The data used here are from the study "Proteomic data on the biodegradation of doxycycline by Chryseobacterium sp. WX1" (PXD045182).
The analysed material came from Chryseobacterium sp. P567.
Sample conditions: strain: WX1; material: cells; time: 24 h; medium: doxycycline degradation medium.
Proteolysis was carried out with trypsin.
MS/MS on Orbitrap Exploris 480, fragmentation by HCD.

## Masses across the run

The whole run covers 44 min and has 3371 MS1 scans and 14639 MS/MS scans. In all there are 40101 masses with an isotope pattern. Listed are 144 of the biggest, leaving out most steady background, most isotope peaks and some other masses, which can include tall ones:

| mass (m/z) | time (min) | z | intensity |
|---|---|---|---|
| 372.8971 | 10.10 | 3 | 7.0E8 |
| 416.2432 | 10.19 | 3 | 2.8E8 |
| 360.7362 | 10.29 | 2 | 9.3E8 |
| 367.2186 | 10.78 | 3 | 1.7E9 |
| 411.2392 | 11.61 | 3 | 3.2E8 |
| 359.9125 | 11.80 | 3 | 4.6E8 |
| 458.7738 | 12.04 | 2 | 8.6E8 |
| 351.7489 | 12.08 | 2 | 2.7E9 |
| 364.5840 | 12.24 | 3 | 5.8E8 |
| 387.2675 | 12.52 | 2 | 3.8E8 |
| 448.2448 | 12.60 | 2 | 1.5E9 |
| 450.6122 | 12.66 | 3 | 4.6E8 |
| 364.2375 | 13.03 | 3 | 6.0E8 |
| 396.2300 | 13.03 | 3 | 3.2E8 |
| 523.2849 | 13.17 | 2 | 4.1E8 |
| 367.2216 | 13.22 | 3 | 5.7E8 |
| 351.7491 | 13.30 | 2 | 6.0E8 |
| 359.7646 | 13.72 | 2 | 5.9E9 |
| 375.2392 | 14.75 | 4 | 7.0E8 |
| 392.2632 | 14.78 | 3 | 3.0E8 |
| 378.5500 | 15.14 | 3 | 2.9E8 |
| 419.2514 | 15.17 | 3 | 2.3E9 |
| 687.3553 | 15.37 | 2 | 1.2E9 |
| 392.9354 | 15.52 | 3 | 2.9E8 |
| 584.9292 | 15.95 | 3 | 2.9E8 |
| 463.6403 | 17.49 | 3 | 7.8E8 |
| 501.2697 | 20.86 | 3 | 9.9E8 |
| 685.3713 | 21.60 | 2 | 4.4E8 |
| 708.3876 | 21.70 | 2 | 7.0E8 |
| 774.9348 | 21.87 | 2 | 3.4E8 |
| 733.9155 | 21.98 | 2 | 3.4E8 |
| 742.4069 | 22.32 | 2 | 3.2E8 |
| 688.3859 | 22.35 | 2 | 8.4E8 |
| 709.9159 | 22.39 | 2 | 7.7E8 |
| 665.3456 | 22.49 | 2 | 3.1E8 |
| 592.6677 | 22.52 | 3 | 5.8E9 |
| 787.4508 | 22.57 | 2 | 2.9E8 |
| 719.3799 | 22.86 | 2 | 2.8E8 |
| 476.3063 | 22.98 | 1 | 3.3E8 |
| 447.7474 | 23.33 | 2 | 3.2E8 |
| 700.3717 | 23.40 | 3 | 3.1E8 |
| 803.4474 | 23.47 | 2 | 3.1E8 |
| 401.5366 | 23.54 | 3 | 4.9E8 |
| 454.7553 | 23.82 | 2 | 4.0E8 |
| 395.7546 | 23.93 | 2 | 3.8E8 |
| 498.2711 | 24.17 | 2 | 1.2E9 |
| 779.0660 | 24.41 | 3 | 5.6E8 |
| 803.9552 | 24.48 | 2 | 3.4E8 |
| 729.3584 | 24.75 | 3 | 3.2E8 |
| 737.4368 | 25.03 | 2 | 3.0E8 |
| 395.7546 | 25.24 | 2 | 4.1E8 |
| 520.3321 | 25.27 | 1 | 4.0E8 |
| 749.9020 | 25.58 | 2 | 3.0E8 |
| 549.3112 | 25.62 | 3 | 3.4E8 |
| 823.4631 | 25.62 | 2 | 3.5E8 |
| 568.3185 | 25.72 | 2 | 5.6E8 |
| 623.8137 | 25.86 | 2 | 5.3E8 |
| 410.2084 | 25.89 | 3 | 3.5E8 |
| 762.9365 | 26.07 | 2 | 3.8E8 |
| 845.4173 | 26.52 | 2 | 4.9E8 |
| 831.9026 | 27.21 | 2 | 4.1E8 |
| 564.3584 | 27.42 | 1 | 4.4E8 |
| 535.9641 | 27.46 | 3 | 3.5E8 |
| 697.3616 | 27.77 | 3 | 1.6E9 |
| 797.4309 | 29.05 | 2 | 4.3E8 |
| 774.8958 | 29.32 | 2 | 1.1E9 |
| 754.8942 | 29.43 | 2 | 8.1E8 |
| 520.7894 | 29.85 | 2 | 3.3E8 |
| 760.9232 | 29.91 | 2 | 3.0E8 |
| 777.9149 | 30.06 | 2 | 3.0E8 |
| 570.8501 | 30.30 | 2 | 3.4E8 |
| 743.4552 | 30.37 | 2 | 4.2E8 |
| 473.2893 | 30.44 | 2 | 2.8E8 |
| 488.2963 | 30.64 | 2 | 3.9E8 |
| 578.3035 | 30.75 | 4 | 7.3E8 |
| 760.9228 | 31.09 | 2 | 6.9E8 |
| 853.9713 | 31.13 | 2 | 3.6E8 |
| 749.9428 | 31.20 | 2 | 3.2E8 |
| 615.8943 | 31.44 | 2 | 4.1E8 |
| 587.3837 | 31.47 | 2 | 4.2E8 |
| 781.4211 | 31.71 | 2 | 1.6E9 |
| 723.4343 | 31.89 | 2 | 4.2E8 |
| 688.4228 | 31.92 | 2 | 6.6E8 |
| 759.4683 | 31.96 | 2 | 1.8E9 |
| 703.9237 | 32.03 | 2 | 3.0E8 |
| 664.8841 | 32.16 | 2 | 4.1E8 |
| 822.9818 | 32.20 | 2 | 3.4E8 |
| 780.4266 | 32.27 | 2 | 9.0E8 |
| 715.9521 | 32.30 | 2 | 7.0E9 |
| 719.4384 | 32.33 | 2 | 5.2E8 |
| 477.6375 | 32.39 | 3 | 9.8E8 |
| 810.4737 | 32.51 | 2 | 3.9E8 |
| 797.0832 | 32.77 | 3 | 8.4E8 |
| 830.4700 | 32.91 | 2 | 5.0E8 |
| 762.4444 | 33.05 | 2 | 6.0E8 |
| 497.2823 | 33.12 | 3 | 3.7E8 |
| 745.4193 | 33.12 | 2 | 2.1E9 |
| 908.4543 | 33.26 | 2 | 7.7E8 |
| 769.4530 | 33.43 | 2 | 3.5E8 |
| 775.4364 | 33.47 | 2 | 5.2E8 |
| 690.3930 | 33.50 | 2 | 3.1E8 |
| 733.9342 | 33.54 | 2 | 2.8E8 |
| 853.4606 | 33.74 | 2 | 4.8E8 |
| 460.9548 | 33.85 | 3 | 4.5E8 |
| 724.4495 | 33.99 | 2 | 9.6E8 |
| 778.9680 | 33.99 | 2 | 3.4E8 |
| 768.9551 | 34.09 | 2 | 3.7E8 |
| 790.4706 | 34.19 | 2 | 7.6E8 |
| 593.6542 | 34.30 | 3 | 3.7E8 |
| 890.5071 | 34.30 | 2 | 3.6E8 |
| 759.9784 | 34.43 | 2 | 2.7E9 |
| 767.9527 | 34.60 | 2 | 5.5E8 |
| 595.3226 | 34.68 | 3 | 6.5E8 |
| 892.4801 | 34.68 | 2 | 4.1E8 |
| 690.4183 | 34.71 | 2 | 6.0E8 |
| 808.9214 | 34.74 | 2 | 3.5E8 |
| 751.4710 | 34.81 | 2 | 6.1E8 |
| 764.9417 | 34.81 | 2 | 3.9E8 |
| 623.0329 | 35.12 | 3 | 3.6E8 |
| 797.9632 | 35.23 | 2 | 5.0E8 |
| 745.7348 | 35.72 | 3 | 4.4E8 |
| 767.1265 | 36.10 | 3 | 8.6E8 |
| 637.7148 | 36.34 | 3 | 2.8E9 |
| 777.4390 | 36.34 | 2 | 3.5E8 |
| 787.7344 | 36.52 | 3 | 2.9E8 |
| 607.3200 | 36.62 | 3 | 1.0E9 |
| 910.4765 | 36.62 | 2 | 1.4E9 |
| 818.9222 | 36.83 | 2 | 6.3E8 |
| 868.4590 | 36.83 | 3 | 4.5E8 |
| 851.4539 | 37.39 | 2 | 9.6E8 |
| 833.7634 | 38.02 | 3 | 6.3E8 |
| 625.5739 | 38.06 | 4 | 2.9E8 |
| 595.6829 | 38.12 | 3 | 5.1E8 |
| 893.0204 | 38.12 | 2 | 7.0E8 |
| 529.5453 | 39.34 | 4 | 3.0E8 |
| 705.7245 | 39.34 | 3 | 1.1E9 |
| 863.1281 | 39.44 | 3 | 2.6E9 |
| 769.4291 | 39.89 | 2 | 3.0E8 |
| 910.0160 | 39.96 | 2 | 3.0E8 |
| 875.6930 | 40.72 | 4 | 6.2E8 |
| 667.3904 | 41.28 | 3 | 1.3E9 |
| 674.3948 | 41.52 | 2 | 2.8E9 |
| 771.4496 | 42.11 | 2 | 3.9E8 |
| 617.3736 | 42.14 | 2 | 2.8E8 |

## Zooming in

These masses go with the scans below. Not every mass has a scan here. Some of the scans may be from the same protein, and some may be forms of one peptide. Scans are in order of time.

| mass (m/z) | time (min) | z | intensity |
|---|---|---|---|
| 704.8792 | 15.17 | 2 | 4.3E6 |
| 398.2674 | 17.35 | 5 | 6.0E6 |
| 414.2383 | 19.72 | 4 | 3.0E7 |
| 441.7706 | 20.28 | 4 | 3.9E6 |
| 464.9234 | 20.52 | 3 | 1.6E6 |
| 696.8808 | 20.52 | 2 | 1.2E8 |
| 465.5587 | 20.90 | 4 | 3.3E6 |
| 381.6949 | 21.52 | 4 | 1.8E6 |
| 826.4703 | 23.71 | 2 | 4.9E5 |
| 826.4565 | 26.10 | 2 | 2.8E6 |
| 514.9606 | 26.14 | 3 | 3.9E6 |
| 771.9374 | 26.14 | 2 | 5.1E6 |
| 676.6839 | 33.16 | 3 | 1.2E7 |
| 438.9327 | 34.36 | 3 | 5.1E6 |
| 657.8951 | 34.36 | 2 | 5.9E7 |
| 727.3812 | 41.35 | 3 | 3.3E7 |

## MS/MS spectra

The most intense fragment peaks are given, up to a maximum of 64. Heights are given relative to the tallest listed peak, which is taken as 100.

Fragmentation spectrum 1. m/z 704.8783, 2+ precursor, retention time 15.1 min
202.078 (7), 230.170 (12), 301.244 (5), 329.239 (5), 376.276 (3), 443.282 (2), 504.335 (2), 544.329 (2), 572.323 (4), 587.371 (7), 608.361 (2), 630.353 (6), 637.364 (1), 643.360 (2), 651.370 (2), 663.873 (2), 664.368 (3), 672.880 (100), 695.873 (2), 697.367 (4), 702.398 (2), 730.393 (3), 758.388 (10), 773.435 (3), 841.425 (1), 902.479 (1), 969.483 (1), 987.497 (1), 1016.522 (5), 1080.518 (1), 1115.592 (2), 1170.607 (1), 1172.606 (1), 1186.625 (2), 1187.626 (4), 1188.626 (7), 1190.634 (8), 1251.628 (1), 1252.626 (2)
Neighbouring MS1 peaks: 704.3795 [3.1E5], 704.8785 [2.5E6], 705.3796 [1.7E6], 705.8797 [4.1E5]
Marked peaks: {"y1": 376.276, "y2": 504.335, "y3": 651.370, "y7": 1080.518, "b1": 329.239, "b2": 443.282, "b3": 572.323, "b4": 643.360, "b5": 758.388, "y3-CH4SO": 587.371, "y4-CH4SO": 702.398, "y5-CH4SO": 773.435, "y6-CH4SO": 902.479, "y7-CH4SO": 1016.522, "b6-CH4SO": 841.425, "b7-CH4SO": 969.483, "a1": 301.244, "a3": 544.329, "a5": 730.393, "precursor-CH4SO 2+": 672.880, "precursor-H2O 2+": 695.873, "cleaved tag": 230.170}
Match: (+229.16)-VNEADM(+15.99)QK(+229.16) (confidence 0.99)
Protein: Insulinase family protein (EU348_21315, A0A411DTD9, Chryseobacterium indologenes)

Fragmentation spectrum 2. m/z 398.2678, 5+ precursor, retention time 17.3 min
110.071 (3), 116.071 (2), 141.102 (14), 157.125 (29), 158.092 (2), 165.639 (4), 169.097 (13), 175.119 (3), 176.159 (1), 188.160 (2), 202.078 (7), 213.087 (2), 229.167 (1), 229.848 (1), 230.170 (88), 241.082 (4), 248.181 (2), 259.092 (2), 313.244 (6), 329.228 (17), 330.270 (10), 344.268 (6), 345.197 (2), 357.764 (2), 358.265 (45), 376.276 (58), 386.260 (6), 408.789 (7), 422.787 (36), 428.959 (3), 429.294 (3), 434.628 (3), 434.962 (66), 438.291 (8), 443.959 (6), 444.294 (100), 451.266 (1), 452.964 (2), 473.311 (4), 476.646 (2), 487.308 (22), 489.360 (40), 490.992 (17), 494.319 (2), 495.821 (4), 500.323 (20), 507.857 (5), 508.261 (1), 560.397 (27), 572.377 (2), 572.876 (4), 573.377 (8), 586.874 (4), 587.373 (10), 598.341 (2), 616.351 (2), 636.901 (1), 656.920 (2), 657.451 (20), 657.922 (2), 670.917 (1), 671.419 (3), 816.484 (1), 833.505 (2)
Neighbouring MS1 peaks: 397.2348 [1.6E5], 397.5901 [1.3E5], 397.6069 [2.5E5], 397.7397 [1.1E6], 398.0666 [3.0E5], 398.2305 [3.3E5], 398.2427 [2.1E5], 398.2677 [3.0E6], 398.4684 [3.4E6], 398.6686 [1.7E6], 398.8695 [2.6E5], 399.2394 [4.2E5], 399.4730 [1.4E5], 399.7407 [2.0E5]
Marked peaks: {"y1": 376.276, "y2": 489.360, "y3": 560.397, "y4": 657.451, "y4 2+": 329.228, "y5 2+": 507.857, "y6 2+": 572.377, "y7 2+": 636.901, "b2 2+": 358.265, "b3 2+": 422.787, "b4 2+": 487.308, "b5 3+": 444.294, "b6 3+": 476.646, "b7 3+": 500.323, "a1": 330.270, "internal-PA-CO": 141.102, "internal-PA": 169.097, "internal-EE-H2O": 241.082, "internal-EE": 259.092, "internal-K(+229.16)EE-H2O": 598.341, "internal-K(+229.16)EE": 616.351, "cleaved tag": 230.170}
Match: K(+229.16)K(+229.16)EEK(+229.16)PALK(+229.16) (confidence 0.55) / (+229.16)-KK(+229.16)EEK(+229.16)PALK(+229.16) (confidence 0.40)
Protein: Large ribosomal subunit protein uL10 (rplJ, A0A411DI83, Chryseobacterium indologenes)

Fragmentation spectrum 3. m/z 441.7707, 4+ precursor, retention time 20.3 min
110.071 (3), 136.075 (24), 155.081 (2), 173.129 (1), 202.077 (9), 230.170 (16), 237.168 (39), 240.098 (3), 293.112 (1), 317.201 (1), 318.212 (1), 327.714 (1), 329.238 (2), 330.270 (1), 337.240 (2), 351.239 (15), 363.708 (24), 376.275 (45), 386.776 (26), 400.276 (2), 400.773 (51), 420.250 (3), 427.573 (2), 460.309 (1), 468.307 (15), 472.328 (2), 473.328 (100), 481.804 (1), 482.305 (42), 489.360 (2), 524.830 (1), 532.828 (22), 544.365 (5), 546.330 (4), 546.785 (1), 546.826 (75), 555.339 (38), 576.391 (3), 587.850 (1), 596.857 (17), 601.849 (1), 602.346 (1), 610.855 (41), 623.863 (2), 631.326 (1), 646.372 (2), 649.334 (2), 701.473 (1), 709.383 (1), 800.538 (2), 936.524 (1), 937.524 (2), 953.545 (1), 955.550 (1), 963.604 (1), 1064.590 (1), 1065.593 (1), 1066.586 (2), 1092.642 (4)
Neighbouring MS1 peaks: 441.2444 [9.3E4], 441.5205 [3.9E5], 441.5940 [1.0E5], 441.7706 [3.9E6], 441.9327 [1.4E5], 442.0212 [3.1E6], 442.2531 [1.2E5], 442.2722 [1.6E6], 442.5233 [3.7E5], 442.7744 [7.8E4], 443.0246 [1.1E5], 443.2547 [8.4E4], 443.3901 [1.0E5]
Marked peaks: {"y1": 376.275, "y2": 473.328, "y2 2+": 237.168, "y3": 544.365, "b2": 701.473, "b2 2+": 351.239, "b3": 800.538, "b3 2+": 400.773, "b4": 963.604, "b4 2+": 482.305, "b5": 1092.642, "b5 2+": 546.826, "b6 2+": 610.855, "b7 2+": 646.372, "b6-H2O 2+": 601.849, "b6-NH3 2+": 602.346, "internal-YE": 293.112, "imm. Y": 136.075, "cleaved tag": 230.170}
Match: (+229.16)-K(+229.16)NVYEQAPK(+229.16) (confidence 0.99)
Protein: Insulinase family protein (EU348_21315, A0A411DTD9, Chryseobacterium indologenes)

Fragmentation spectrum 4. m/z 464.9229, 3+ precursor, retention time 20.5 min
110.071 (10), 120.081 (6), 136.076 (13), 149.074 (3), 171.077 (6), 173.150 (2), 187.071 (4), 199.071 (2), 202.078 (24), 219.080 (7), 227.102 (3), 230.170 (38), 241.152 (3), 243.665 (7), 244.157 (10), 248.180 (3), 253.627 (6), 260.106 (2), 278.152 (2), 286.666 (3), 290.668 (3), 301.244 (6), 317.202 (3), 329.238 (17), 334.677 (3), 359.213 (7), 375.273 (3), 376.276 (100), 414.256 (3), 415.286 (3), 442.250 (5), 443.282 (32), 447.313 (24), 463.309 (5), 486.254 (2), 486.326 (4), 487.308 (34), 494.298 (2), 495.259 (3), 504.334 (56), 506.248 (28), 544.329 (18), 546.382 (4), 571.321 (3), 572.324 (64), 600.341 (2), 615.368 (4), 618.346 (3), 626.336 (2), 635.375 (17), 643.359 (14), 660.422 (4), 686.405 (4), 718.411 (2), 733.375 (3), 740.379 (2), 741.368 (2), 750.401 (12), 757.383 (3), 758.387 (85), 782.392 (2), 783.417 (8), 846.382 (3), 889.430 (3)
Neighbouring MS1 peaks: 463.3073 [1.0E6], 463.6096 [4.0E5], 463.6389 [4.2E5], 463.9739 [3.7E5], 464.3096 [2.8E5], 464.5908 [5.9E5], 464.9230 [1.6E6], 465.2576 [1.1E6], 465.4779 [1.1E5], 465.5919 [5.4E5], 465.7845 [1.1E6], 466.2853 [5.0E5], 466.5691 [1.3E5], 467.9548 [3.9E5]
Against scan 1, the neutral mass is about 16.00 Da lighter. Shared peaks include scan 1's b1, b2, b3, b4, b5, y1 and y2. Moved by the same mass: scan 1's y3 to 635.375.
Marked peaks: {"y1": 376.276, "y2": 504.334, "y3": 635.375, "y4": 750.401, "b1": 329.238, "b2": 443.282, "b3": 572.324, "b4": 643.359, "b5": 758.387, "b6": 889.430, "y2-H2O": 486.326, "y2-NH3": 487.308, "y2-NH3 2+": 244.157, "y3-NH3": 618.346, "y4-NH3": 733.375, "b4-NH3": 626.336, "b5-H2O": 740.379, "b5-NH3": 741.368, "a1": 301.244, "a2": 415.286, "a3": 544.329, "a4": 615.368, "internal-AD": 187.071, "internal-MQ": 260.106, "cleaved tag": 230.170}
Match: (+229.16)-VNEADMQK(+229.16) (confidence 0.99)
Protein: Insulinase family protein (EU348_21315, A0A411DTD9, Chryseobacterium indologenes)

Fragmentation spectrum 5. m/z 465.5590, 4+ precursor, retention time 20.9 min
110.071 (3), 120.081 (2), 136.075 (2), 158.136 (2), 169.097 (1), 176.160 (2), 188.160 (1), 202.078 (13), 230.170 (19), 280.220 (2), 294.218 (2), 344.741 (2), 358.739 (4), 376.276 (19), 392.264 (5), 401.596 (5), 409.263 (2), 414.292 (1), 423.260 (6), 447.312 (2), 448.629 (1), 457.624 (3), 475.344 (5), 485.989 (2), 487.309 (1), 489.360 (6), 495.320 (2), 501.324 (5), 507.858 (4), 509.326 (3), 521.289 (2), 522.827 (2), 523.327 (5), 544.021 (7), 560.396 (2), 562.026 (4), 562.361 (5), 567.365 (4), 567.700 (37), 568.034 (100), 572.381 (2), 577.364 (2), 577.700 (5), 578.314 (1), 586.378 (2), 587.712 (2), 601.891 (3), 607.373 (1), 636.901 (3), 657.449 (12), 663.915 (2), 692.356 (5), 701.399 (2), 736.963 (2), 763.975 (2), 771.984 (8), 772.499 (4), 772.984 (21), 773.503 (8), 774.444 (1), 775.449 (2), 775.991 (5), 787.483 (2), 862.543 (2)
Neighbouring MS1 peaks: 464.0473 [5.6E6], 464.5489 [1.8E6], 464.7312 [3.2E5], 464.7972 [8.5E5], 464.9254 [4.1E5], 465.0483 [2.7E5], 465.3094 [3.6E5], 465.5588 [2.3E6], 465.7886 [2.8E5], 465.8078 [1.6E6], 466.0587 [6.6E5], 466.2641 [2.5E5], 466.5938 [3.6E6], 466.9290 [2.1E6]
Marked peaks: {"y1": 376.276, "y2": 489.360, "y3": 560.396, "y4": 657.449, "y5 2+": 507.858, "y6 2+": 572.381, "y7 2+": 636.901, "b1 2+": 294.218, "b2 2+": 358.739, "b3 2+": 423.260, "b4 2+": 601.891, "b4 3+": 401.596, "b6 3+": 457.624, "b7 3+": 495.320, "cleaved tag": 230.170}
Match: (+229.16)-K(+229.16)EEK(+229.16)PALK(+229.16) (confidence 0.99)
Protein: Large ribosomal subunit protein uL10 (rplJ, A0A411DI83, Chryseobacterium indologenes)

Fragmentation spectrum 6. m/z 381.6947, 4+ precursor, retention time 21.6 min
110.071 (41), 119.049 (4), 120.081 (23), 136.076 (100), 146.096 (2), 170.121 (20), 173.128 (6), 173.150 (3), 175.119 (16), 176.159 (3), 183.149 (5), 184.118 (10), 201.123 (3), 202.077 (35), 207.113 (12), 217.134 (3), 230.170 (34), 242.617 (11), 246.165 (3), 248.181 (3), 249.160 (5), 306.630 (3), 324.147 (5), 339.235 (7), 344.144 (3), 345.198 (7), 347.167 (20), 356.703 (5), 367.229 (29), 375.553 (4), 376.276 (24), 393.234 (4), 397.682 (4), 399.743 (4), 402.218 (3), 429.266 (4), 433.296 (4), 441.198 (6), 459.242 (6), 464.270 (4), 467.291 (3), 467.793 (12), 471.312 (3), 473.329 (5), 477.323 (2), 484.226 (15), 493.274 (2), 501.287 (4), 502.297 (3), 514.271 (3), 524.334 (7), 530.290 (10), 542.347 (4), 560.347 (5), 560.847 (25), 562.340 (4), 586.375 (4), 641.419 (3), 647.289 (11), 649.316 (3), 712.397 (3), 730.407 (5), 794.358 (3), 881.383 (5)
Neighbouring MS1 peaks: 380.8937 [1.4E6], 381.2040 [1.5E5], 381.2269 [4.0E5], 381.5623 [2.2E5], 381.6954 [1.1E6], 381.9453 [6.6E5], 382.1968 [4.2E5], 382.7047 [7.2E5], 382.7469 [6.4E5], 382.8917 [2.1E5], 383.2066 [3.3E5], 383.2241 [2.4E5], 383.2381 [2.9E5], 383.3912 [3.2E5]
Marked peaks: {"y1": 175.119, "y3": 347.167, "y4": 484.226, "y4 2+": 242.617, "y5": 647.289, "y5 2+": 324.147, "y6": 794.358, "y6 2+": 397.682, "y7": 881.383, "y7 2+": 441.198, "b1": 367.229, "b1 2+": 184.118, "b2": 530.290, "b4": 730.407, "b4-H2O": 712.397, "b4-H2O 2+": 356.703, "a1": 339.235, "a2": 502.297, "internal-LS-CO": 173.128, "internal-LS": 201.123, "imm. H": 110.071, "imm. F": 120.081, "imm. Y": 136.076, "cleaved tag": 230.170}
Match: (+229.16)-HYLSFYHGDR (confidence 0.99)
Protein: DUF1801 domain-containing protein (EU348_17665, A0A411DR97, Chryseobacterium indologenes)

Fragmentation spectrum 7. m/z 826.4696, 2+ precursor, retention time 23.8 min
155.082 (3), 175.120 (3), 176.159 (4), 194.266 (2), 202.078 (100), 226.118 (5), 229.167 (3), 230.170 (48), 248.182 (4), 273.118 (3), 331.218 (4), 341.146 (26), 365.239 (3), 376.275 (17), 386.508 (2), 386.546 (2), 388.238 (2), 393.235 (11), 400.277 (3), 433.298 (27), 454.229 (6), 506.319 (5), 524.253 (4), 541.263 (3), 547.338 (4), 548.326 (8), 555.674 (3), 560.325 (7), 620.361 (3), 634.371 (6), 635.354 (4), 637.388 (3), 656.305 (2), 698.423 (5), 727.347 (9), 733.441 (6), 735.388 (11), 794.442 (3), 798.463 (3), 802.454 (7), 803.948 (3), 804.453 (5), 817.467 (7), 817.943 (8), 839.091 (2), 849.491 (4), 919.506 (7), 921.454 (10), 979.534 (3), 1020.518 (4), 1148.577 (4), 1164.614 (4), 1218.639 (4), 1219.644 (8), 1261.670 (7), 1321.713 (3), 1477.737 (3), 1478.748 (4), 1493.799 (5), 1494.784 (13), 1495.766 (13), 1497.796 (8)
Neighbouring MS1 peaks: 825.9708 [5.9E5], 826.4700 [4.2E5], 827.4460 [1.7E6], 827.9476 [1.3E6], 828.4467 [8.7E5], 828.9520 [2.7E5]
Marked peaks: {"y1": 376.275, "y2": 433.298, "y3": 548.326, "y4": 635.354, "y6": 849.491, "b1": 331.218, "b3": 560.325, "b5": 802.454, "b9": 1218.639, "precursor-NH3 2+": 817.467, "cleaved tag": 230.170, "b9 13C": 1219.644}
Match: (+229.16)-TTQIETISDGK(+229.16) at M+1 (confidence 0.99)
Protein: Uncharacterized protein (EU348_03895, A0A411DJ26, Chryseobacterium indologenes)

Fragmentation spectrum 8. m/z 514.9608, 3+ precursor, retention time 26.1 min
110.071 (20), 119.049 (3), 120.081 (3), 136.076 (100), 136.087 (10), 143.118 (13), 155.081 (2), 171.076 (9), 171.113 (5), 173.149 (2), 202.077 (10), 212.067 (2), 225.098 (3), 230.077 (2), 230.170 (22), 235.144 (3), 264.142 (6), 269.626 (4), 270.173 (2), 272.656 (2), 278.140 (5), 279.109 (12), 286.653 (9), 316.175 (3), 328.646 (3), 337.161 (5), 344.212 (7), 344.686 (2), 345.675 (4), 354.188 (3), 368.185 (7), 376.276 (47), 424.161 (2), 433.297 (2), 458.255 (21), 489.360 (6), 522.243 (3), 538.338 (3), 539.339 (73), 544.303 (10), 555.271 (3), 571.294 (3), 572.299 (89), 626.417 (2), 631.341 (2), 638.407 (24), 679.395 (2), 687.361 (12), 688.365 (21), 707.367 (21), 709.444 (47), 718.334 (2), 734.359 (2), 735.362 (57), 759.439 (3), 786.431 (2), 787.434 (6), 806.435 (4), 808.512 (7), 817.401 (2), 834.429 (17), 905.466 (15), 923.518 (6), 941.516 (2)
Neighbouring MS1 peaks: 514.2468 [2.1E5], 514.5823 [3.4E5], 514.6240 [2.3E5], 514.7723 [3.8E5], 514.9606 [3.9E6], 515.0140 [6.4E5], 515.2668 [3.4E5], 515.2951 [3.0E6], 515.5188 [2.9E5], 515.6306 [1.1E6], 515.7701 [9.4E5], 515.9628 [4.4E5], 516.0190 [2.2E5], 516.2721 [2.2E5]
Marked peaks: {"y1": 376.276, "y2": 539.339, "y2 2+": 270.173, "y3": 638.407, "y4": 709.444, "y5": 808.512, "b1": 344.212, "b2": 458.255, "b3": 572.299, "b4": 735.362, "b5": 834.429, "b6": 905.466, "b3-NH3": 555.271, "b4-NH3": 718.334, "b5-NH3": 817.401, "a3": 544.303, "a4": 707.367, "a5": 806.435, "internal-VA-CO": 143.118, "internal-VA": 171.113, "imm. Y": 136.076, "cleaved tag": 230.170}
Match: (+229.16)-NNNYVAVYK(+229.16) (confidence 0.99)
Protein: Insulinase family protein (EU348_21315, A0A411DTD9, Chryseobacterium indologenes)

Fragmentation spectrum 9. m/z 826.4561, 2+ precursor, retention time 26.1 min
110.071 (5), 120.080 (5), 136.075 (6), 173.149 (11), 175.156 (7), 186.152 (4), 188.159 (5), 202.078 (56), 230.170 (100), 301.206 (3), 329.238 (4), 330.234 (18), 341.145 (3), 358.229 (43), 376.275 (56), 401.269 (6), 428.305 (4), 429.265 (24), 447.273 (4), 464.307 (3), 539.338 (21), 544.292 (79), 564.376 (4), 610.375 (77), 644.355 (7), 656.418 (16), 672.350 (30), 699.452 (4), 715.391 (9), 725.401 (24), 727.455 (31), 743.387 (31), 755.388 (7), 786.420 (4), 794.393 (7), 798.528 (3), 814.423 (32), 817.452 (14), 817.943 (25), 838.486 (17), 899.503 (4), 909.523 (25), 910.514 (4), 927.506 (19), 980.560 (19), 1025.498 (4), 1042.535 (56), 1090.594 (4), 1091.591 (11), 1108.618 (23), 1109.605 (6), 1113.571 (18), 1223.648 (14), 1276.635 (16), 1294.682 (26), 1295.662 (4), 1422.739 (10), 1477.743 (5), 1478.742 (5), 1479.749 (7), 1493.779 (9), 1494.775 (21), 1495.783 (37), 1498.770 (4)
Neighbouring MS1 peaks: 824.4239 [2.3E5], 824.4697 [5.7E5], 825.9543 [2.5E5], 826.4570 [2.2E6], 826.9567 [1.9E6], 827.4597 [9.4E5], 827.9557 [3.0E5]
Marked peaks: {"y1": 376.275, "y2": 539.338, "y3": 610.375, "y4": 725.401, "y5": 838.486, "y6": 909.523, "y7": 980.560, "y8": 1108.618, "y9": 1223.648, "y10": 1294.682, "b1": 358.229, "b2": 429.265, "b3": 544.292, "b4": 672.350, "b5": 743.387, "b6": 814.423, "b7": 927.506, "b8": 1042.535, "b9": 1113.571, "b10": 1276.635, "y8-NH3": 1091.591, "a1": 330.234, "a2": 401.269, "a4": 644.355, "a5": 715.391, "precursor-H2O 2+": 817.452, "precursor-NH3 2+": 817.943, "imm. Y": 136.075, "cleaved tag": 230.170}
Match: (+229.16)-QADQAALDAYK(+229.16) (confidence 0.99)
Protein: Insulinase family protein (EU348_21315, A0A411DTD9, Chryseobacterium indologenes)

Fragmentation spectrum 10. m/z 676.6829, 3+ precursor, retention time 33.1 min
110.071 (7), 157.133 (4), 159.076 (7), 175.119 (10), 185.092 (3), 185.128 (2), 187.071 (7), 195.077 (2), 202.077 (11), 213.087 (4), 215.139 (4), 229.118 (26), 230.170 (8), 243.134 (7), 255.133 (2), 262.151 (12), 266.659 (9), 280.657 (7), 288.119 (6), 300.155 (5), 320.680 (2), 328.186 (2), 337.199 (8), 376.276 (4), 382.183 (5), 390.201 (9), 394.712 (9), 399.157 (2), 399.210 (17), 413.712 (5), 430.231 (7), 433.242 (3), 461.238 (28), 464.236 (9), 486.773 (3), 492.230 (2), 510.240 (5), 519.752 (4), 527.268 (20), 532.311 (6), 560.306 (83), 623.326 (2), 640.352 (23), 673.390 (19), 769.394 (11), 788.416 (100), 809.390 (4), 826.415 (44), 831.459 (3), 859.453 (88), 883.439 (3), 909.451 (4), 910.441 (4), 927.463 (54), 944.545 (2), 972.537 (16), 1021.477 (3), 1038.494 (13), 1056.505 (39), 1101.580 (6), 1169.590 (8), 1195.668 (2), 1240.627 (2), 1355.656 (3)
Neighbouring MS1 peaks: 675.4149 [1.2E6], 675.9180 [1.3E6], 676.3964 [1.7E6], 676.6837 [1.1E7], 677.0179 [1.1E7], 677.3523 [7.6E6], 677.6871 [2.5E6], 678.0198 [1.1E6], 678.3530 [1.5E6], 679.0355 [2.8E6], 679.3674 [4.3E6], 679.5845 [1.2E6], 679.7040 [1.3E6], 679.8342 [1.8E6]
Marked peaks: {"y1": 175.119, "y2": 262.151, "y3": 399.210, "y4": 527.268, "y5": 640.352, "y5 2+": 320.680, "y6": 769.394, "y7": 826.415, "y7 2+": 413.712, "y8": 927.463, "y8 2+": 464.236, "y9": 1056.505, "y10": 1169.590, "y11": 1240.627, "y12": 1355.656, "b1": 390.201, "b2": 461.238, "b3": 560.306, "b4": 673.390, "b5": 788.416, "b6": 859.453, "b7": 972.537, "b8": 1101.580, "y3-NH3": 382.183, "y4-NH3": 510.240, "y4-H2O 2+": 255.133, "y5-NH3": 623.326, "y7-NH3": 809.390, "y8-H2O": 909.451, "y8-NH3": 910.441, "y9-H2O": 1038.494, "y9-H2O 2+": 519.752, "a2": 433.242, "a3": 532.311, "a6": 831.459, "a7": 944.545, "internal-AL-CO": 157.133, "internal-TG": 159.076, "internal-AL": 185.128, "internal-DA": 187.071, "internal-LE-CO": 215.139, "internal-ID": 229.118, "internal-LE": 243.134, "internal-ETG": 288.119, "internal-IDA": 300.155, "internal-VID": 328.186, "imm. H": 110.071, "cleaved tag": 230.170}
Match: (+229.16)-C(+57.02)AVIDALETGEIQHSR (confidence 0.99)
Protein: Small ribosomal subunit biogenesis GTPase RsgA (rsgA, A0A1Z3VZA3, Chryseobacterium indologenes)

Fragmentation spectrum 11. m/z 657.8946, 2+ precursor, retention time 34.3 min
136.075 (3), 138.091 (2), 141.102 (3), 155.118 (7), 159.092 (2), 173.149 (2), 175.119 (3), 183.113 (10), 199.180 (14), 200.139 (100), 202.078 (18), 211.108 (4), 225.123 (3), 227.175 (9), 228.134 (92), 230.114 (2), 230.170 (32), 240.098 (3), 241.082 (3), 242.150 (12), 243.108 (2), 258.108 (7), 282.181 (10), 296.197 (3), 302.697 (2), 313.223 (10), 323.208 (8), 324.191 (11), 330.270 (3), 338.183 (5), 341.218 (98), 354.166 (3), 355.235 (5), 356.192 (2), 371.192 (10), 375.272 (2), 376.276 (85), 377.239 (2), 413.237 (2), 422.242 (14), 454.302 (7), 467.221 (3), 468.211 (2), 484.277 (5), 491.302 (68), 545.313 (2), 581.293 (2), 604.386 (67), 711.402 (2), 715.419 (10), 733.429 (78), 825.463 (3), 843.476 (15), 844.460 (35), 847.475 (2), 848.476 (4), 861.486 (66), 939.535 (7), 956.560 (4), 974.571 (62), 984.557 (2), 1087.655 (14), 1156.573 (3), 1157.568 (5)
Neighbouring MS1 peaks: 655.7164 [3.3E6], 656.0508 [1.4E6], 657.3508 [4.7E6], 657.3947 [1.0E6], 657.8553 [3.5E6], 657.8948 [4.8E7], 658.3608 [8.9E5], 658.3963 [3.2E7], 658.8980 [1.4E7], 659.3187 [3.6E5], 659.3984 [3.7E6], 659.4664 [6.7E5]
Marked peaks: {"y1": 376.276, "y2": 491.302, "y3": 604.386, "y4": 733.429, "y5": 861.486, "y6": 974.571, "y7": 1087.655, "b2": 228.134, "b3": 341.218, "b4": 454.302, "b6": 711.402, "y4-H2O": 715.419, "y5-H2O": 843.476, "y5-NH3": 844.460, "y5-H2O 2+": 422.242, "y6-H2O": 956.560, "b2-NH3": 211.108, "b3-H2O": 323.208, "b3-NH3": 324.191, "a2": 200.139, "a3": 313.223, "internal-LL-CO": 199.180, "internal-LL": 227.175, "internal-QE-CO": 230.114, "internal-QE-H2O": 240.098, "internal-LQ": 242.150, "internal-QE": 258.108, "internal-LLQ": 355.235, "internal-LQE": 371.192, "internal-LLQE": 484.277, "cleaved tag": 230.170}
Match: NLLLQEIDK(+229.16) (confidence 0.99)
Protein: Insulinase family protein (EU348_21315, A0A411DTD9, Chryseobacterium indologenes)

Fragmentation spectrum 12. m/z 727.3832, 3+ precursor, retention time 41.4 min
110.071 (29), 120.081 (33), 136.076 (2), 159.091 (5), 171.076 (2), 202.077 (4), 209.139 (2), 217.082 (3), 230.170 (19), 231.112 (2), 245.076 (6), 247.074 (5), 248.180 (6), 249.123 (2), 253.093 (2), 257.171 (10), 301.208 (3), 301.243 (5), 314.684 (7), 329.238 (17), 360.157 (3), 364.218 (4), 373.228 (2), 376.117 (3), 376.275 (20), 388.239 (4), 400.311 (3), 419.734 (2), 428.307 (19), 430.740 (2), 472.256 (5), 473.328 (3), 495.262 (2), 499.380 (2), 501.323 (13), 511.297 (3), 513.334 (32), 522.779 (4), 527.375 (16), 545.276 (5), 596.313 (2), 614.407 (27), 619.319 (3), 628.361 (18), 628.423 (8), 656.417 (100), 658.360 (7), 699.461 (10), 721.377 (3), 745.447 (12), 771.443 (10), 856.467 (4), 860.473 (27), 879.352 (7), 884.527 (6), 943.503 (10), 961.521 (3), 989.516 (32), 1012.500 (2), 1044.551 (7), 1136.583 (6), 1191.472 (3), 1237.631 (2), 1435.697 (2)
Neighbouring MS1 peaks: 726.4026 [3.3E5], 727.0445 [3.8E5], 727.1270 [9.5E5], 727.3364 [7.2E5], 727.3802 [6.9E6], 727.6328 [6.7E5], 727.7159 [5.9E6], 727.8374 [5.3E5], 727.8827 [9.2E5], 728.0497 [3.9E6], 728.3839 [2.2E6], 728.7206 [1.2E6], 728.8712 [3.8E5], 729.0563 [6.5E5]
Marked peaks: {"y1": 376.275, "y2": 513.334, "y2 2+": 257.171, "y3": 628.361, "y3 2+": 314.684, "y5": 856.467, "y6": 943.503, "y6 2+": 472.256, "y7": 1044.551, "y7 2+": 522.779, "y8 2+": 596.313, "y10": 1435.697, "b1": 301.208, "b2": 388.239, "b3": 501.323, "b4": 614.407, "b5": 745.447, "b6": 860.473, "b7": 989.516, "b8": 1136.583, "b9": 1237.631, "y5-H2O 2+": 419.734, "a3": 473.328, "a7": 961.521, "precursor-H2O 3+": 721.377, "internal-DE-CO": 217.082, "internal-FT-H2O": 231.112, "internal-DE": 245.076, "internal-MD": 247.074, "internal-FT": 249.123, "internal-DH": 253.093, "internal-LMD": 360.157, "internal-MDE": 376.117, "imm. H": 110.071, "imm. F": 120.081, "cleaved tag": 230.170}
Match: (+229.16)-ASILMDEFTSDIDHK(+229.16) (confidence 0.99)
Protein: Insulinase family protein (EU348_21315, A0A411DTD9, Chryseobacterium indologenes)

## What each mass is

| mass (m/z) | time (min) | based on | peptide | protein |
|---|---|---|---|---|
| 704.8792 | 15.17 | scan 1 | (+229.16)-VNEADM(+15.99)QK(+229.16) | Insulinase family protein (A0A411DTD9) |
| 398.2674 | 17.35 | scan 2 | K(+229.16)K(+229.16)EEK(+229.16)PALK(+229.16) (site uncertain) | rplJ |
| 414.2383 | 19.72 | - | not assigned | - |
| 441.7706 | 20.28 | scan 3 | (+229.16)-K(+229.16)NVYEQAPK(+229.16) | Insulinase family protein (A0A411DTD9) |
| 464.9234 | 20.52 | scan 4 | (+229.16)-VNEADMQK(+229.16) | Insulinase family protein (A0A411DTD9) |
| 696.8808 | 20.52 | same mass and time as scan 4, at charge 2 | (+229.16)-VNEADMQK(+229.16) | Insulinase family protein (A0A411DTD9) |
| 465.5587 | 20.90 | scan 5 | (+229.16)-K(+229.16)EEK(+229.16)PALK(+229.16) | rplJ |
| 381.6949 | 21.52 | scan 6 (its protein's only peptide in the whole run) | (+229.16)-HYLSFYHGDR | DUF1801 domain-containing protein (A0A411DR97) (rests on one peptide) |
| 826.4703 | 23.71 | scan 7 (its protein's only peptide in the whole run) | (+229.16)-TTQIETISDGK(+229.16) at M+1 | Uncharacterized protein (A0A411DJ26) (rests on one peptide) |
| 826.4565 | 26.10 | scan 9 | (+229.16)-QADQAALDAYK(+229.16) | Insulinase family protein (A0A411DTD9) |
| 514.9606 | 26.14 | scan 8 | (+229.16)-NNNYVAVYK(+229.16) | Insulinase family protein (A0A411DTD9) |
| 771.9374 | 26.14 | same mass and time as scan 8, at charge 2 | (+229.16)-NNNYVAVYK(+229.16) | Insulinase family protein (A0A411DTD9) |
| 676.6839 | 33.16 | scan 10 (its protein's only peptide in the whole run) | (+229.16)-C(+57.02)AVIDALETGEIQHSR | rsgA (rests on one peptide) |
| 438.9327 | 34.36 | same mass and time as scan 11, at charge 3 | NLLLQEIDK(+229.16) | Insulinase family protein (A0A411DTD9) |
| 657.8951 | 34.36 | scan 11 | NLLLQEIDK(+229.16) | Insulinase family protein (A0A411DTD9) |
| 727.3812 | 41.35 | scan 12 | (+229.16)-ASILMDEFTSDIDHK(+229.16) | Insulinase family protein (A0A411DTD9) |

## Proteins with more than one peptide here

- Scans 1, 3, 4, 8, 9, 11 and 12: 6 peptides of Insulinase family protein (EU348_21315, A0A411DTD9, Chryseobacterium indologenes). These scans cover residues 411-419, 452-466, 493-501, 656-666, 919-927 and 957-964 of its 979 residues.
- Scans 2 and 5: 2 peptides of Large ribosomal subunit protein uL10 (rplJ, A0A411DI83, Chryseobacterium indologenes). These scans cover residues 101-109 of its 195 residues.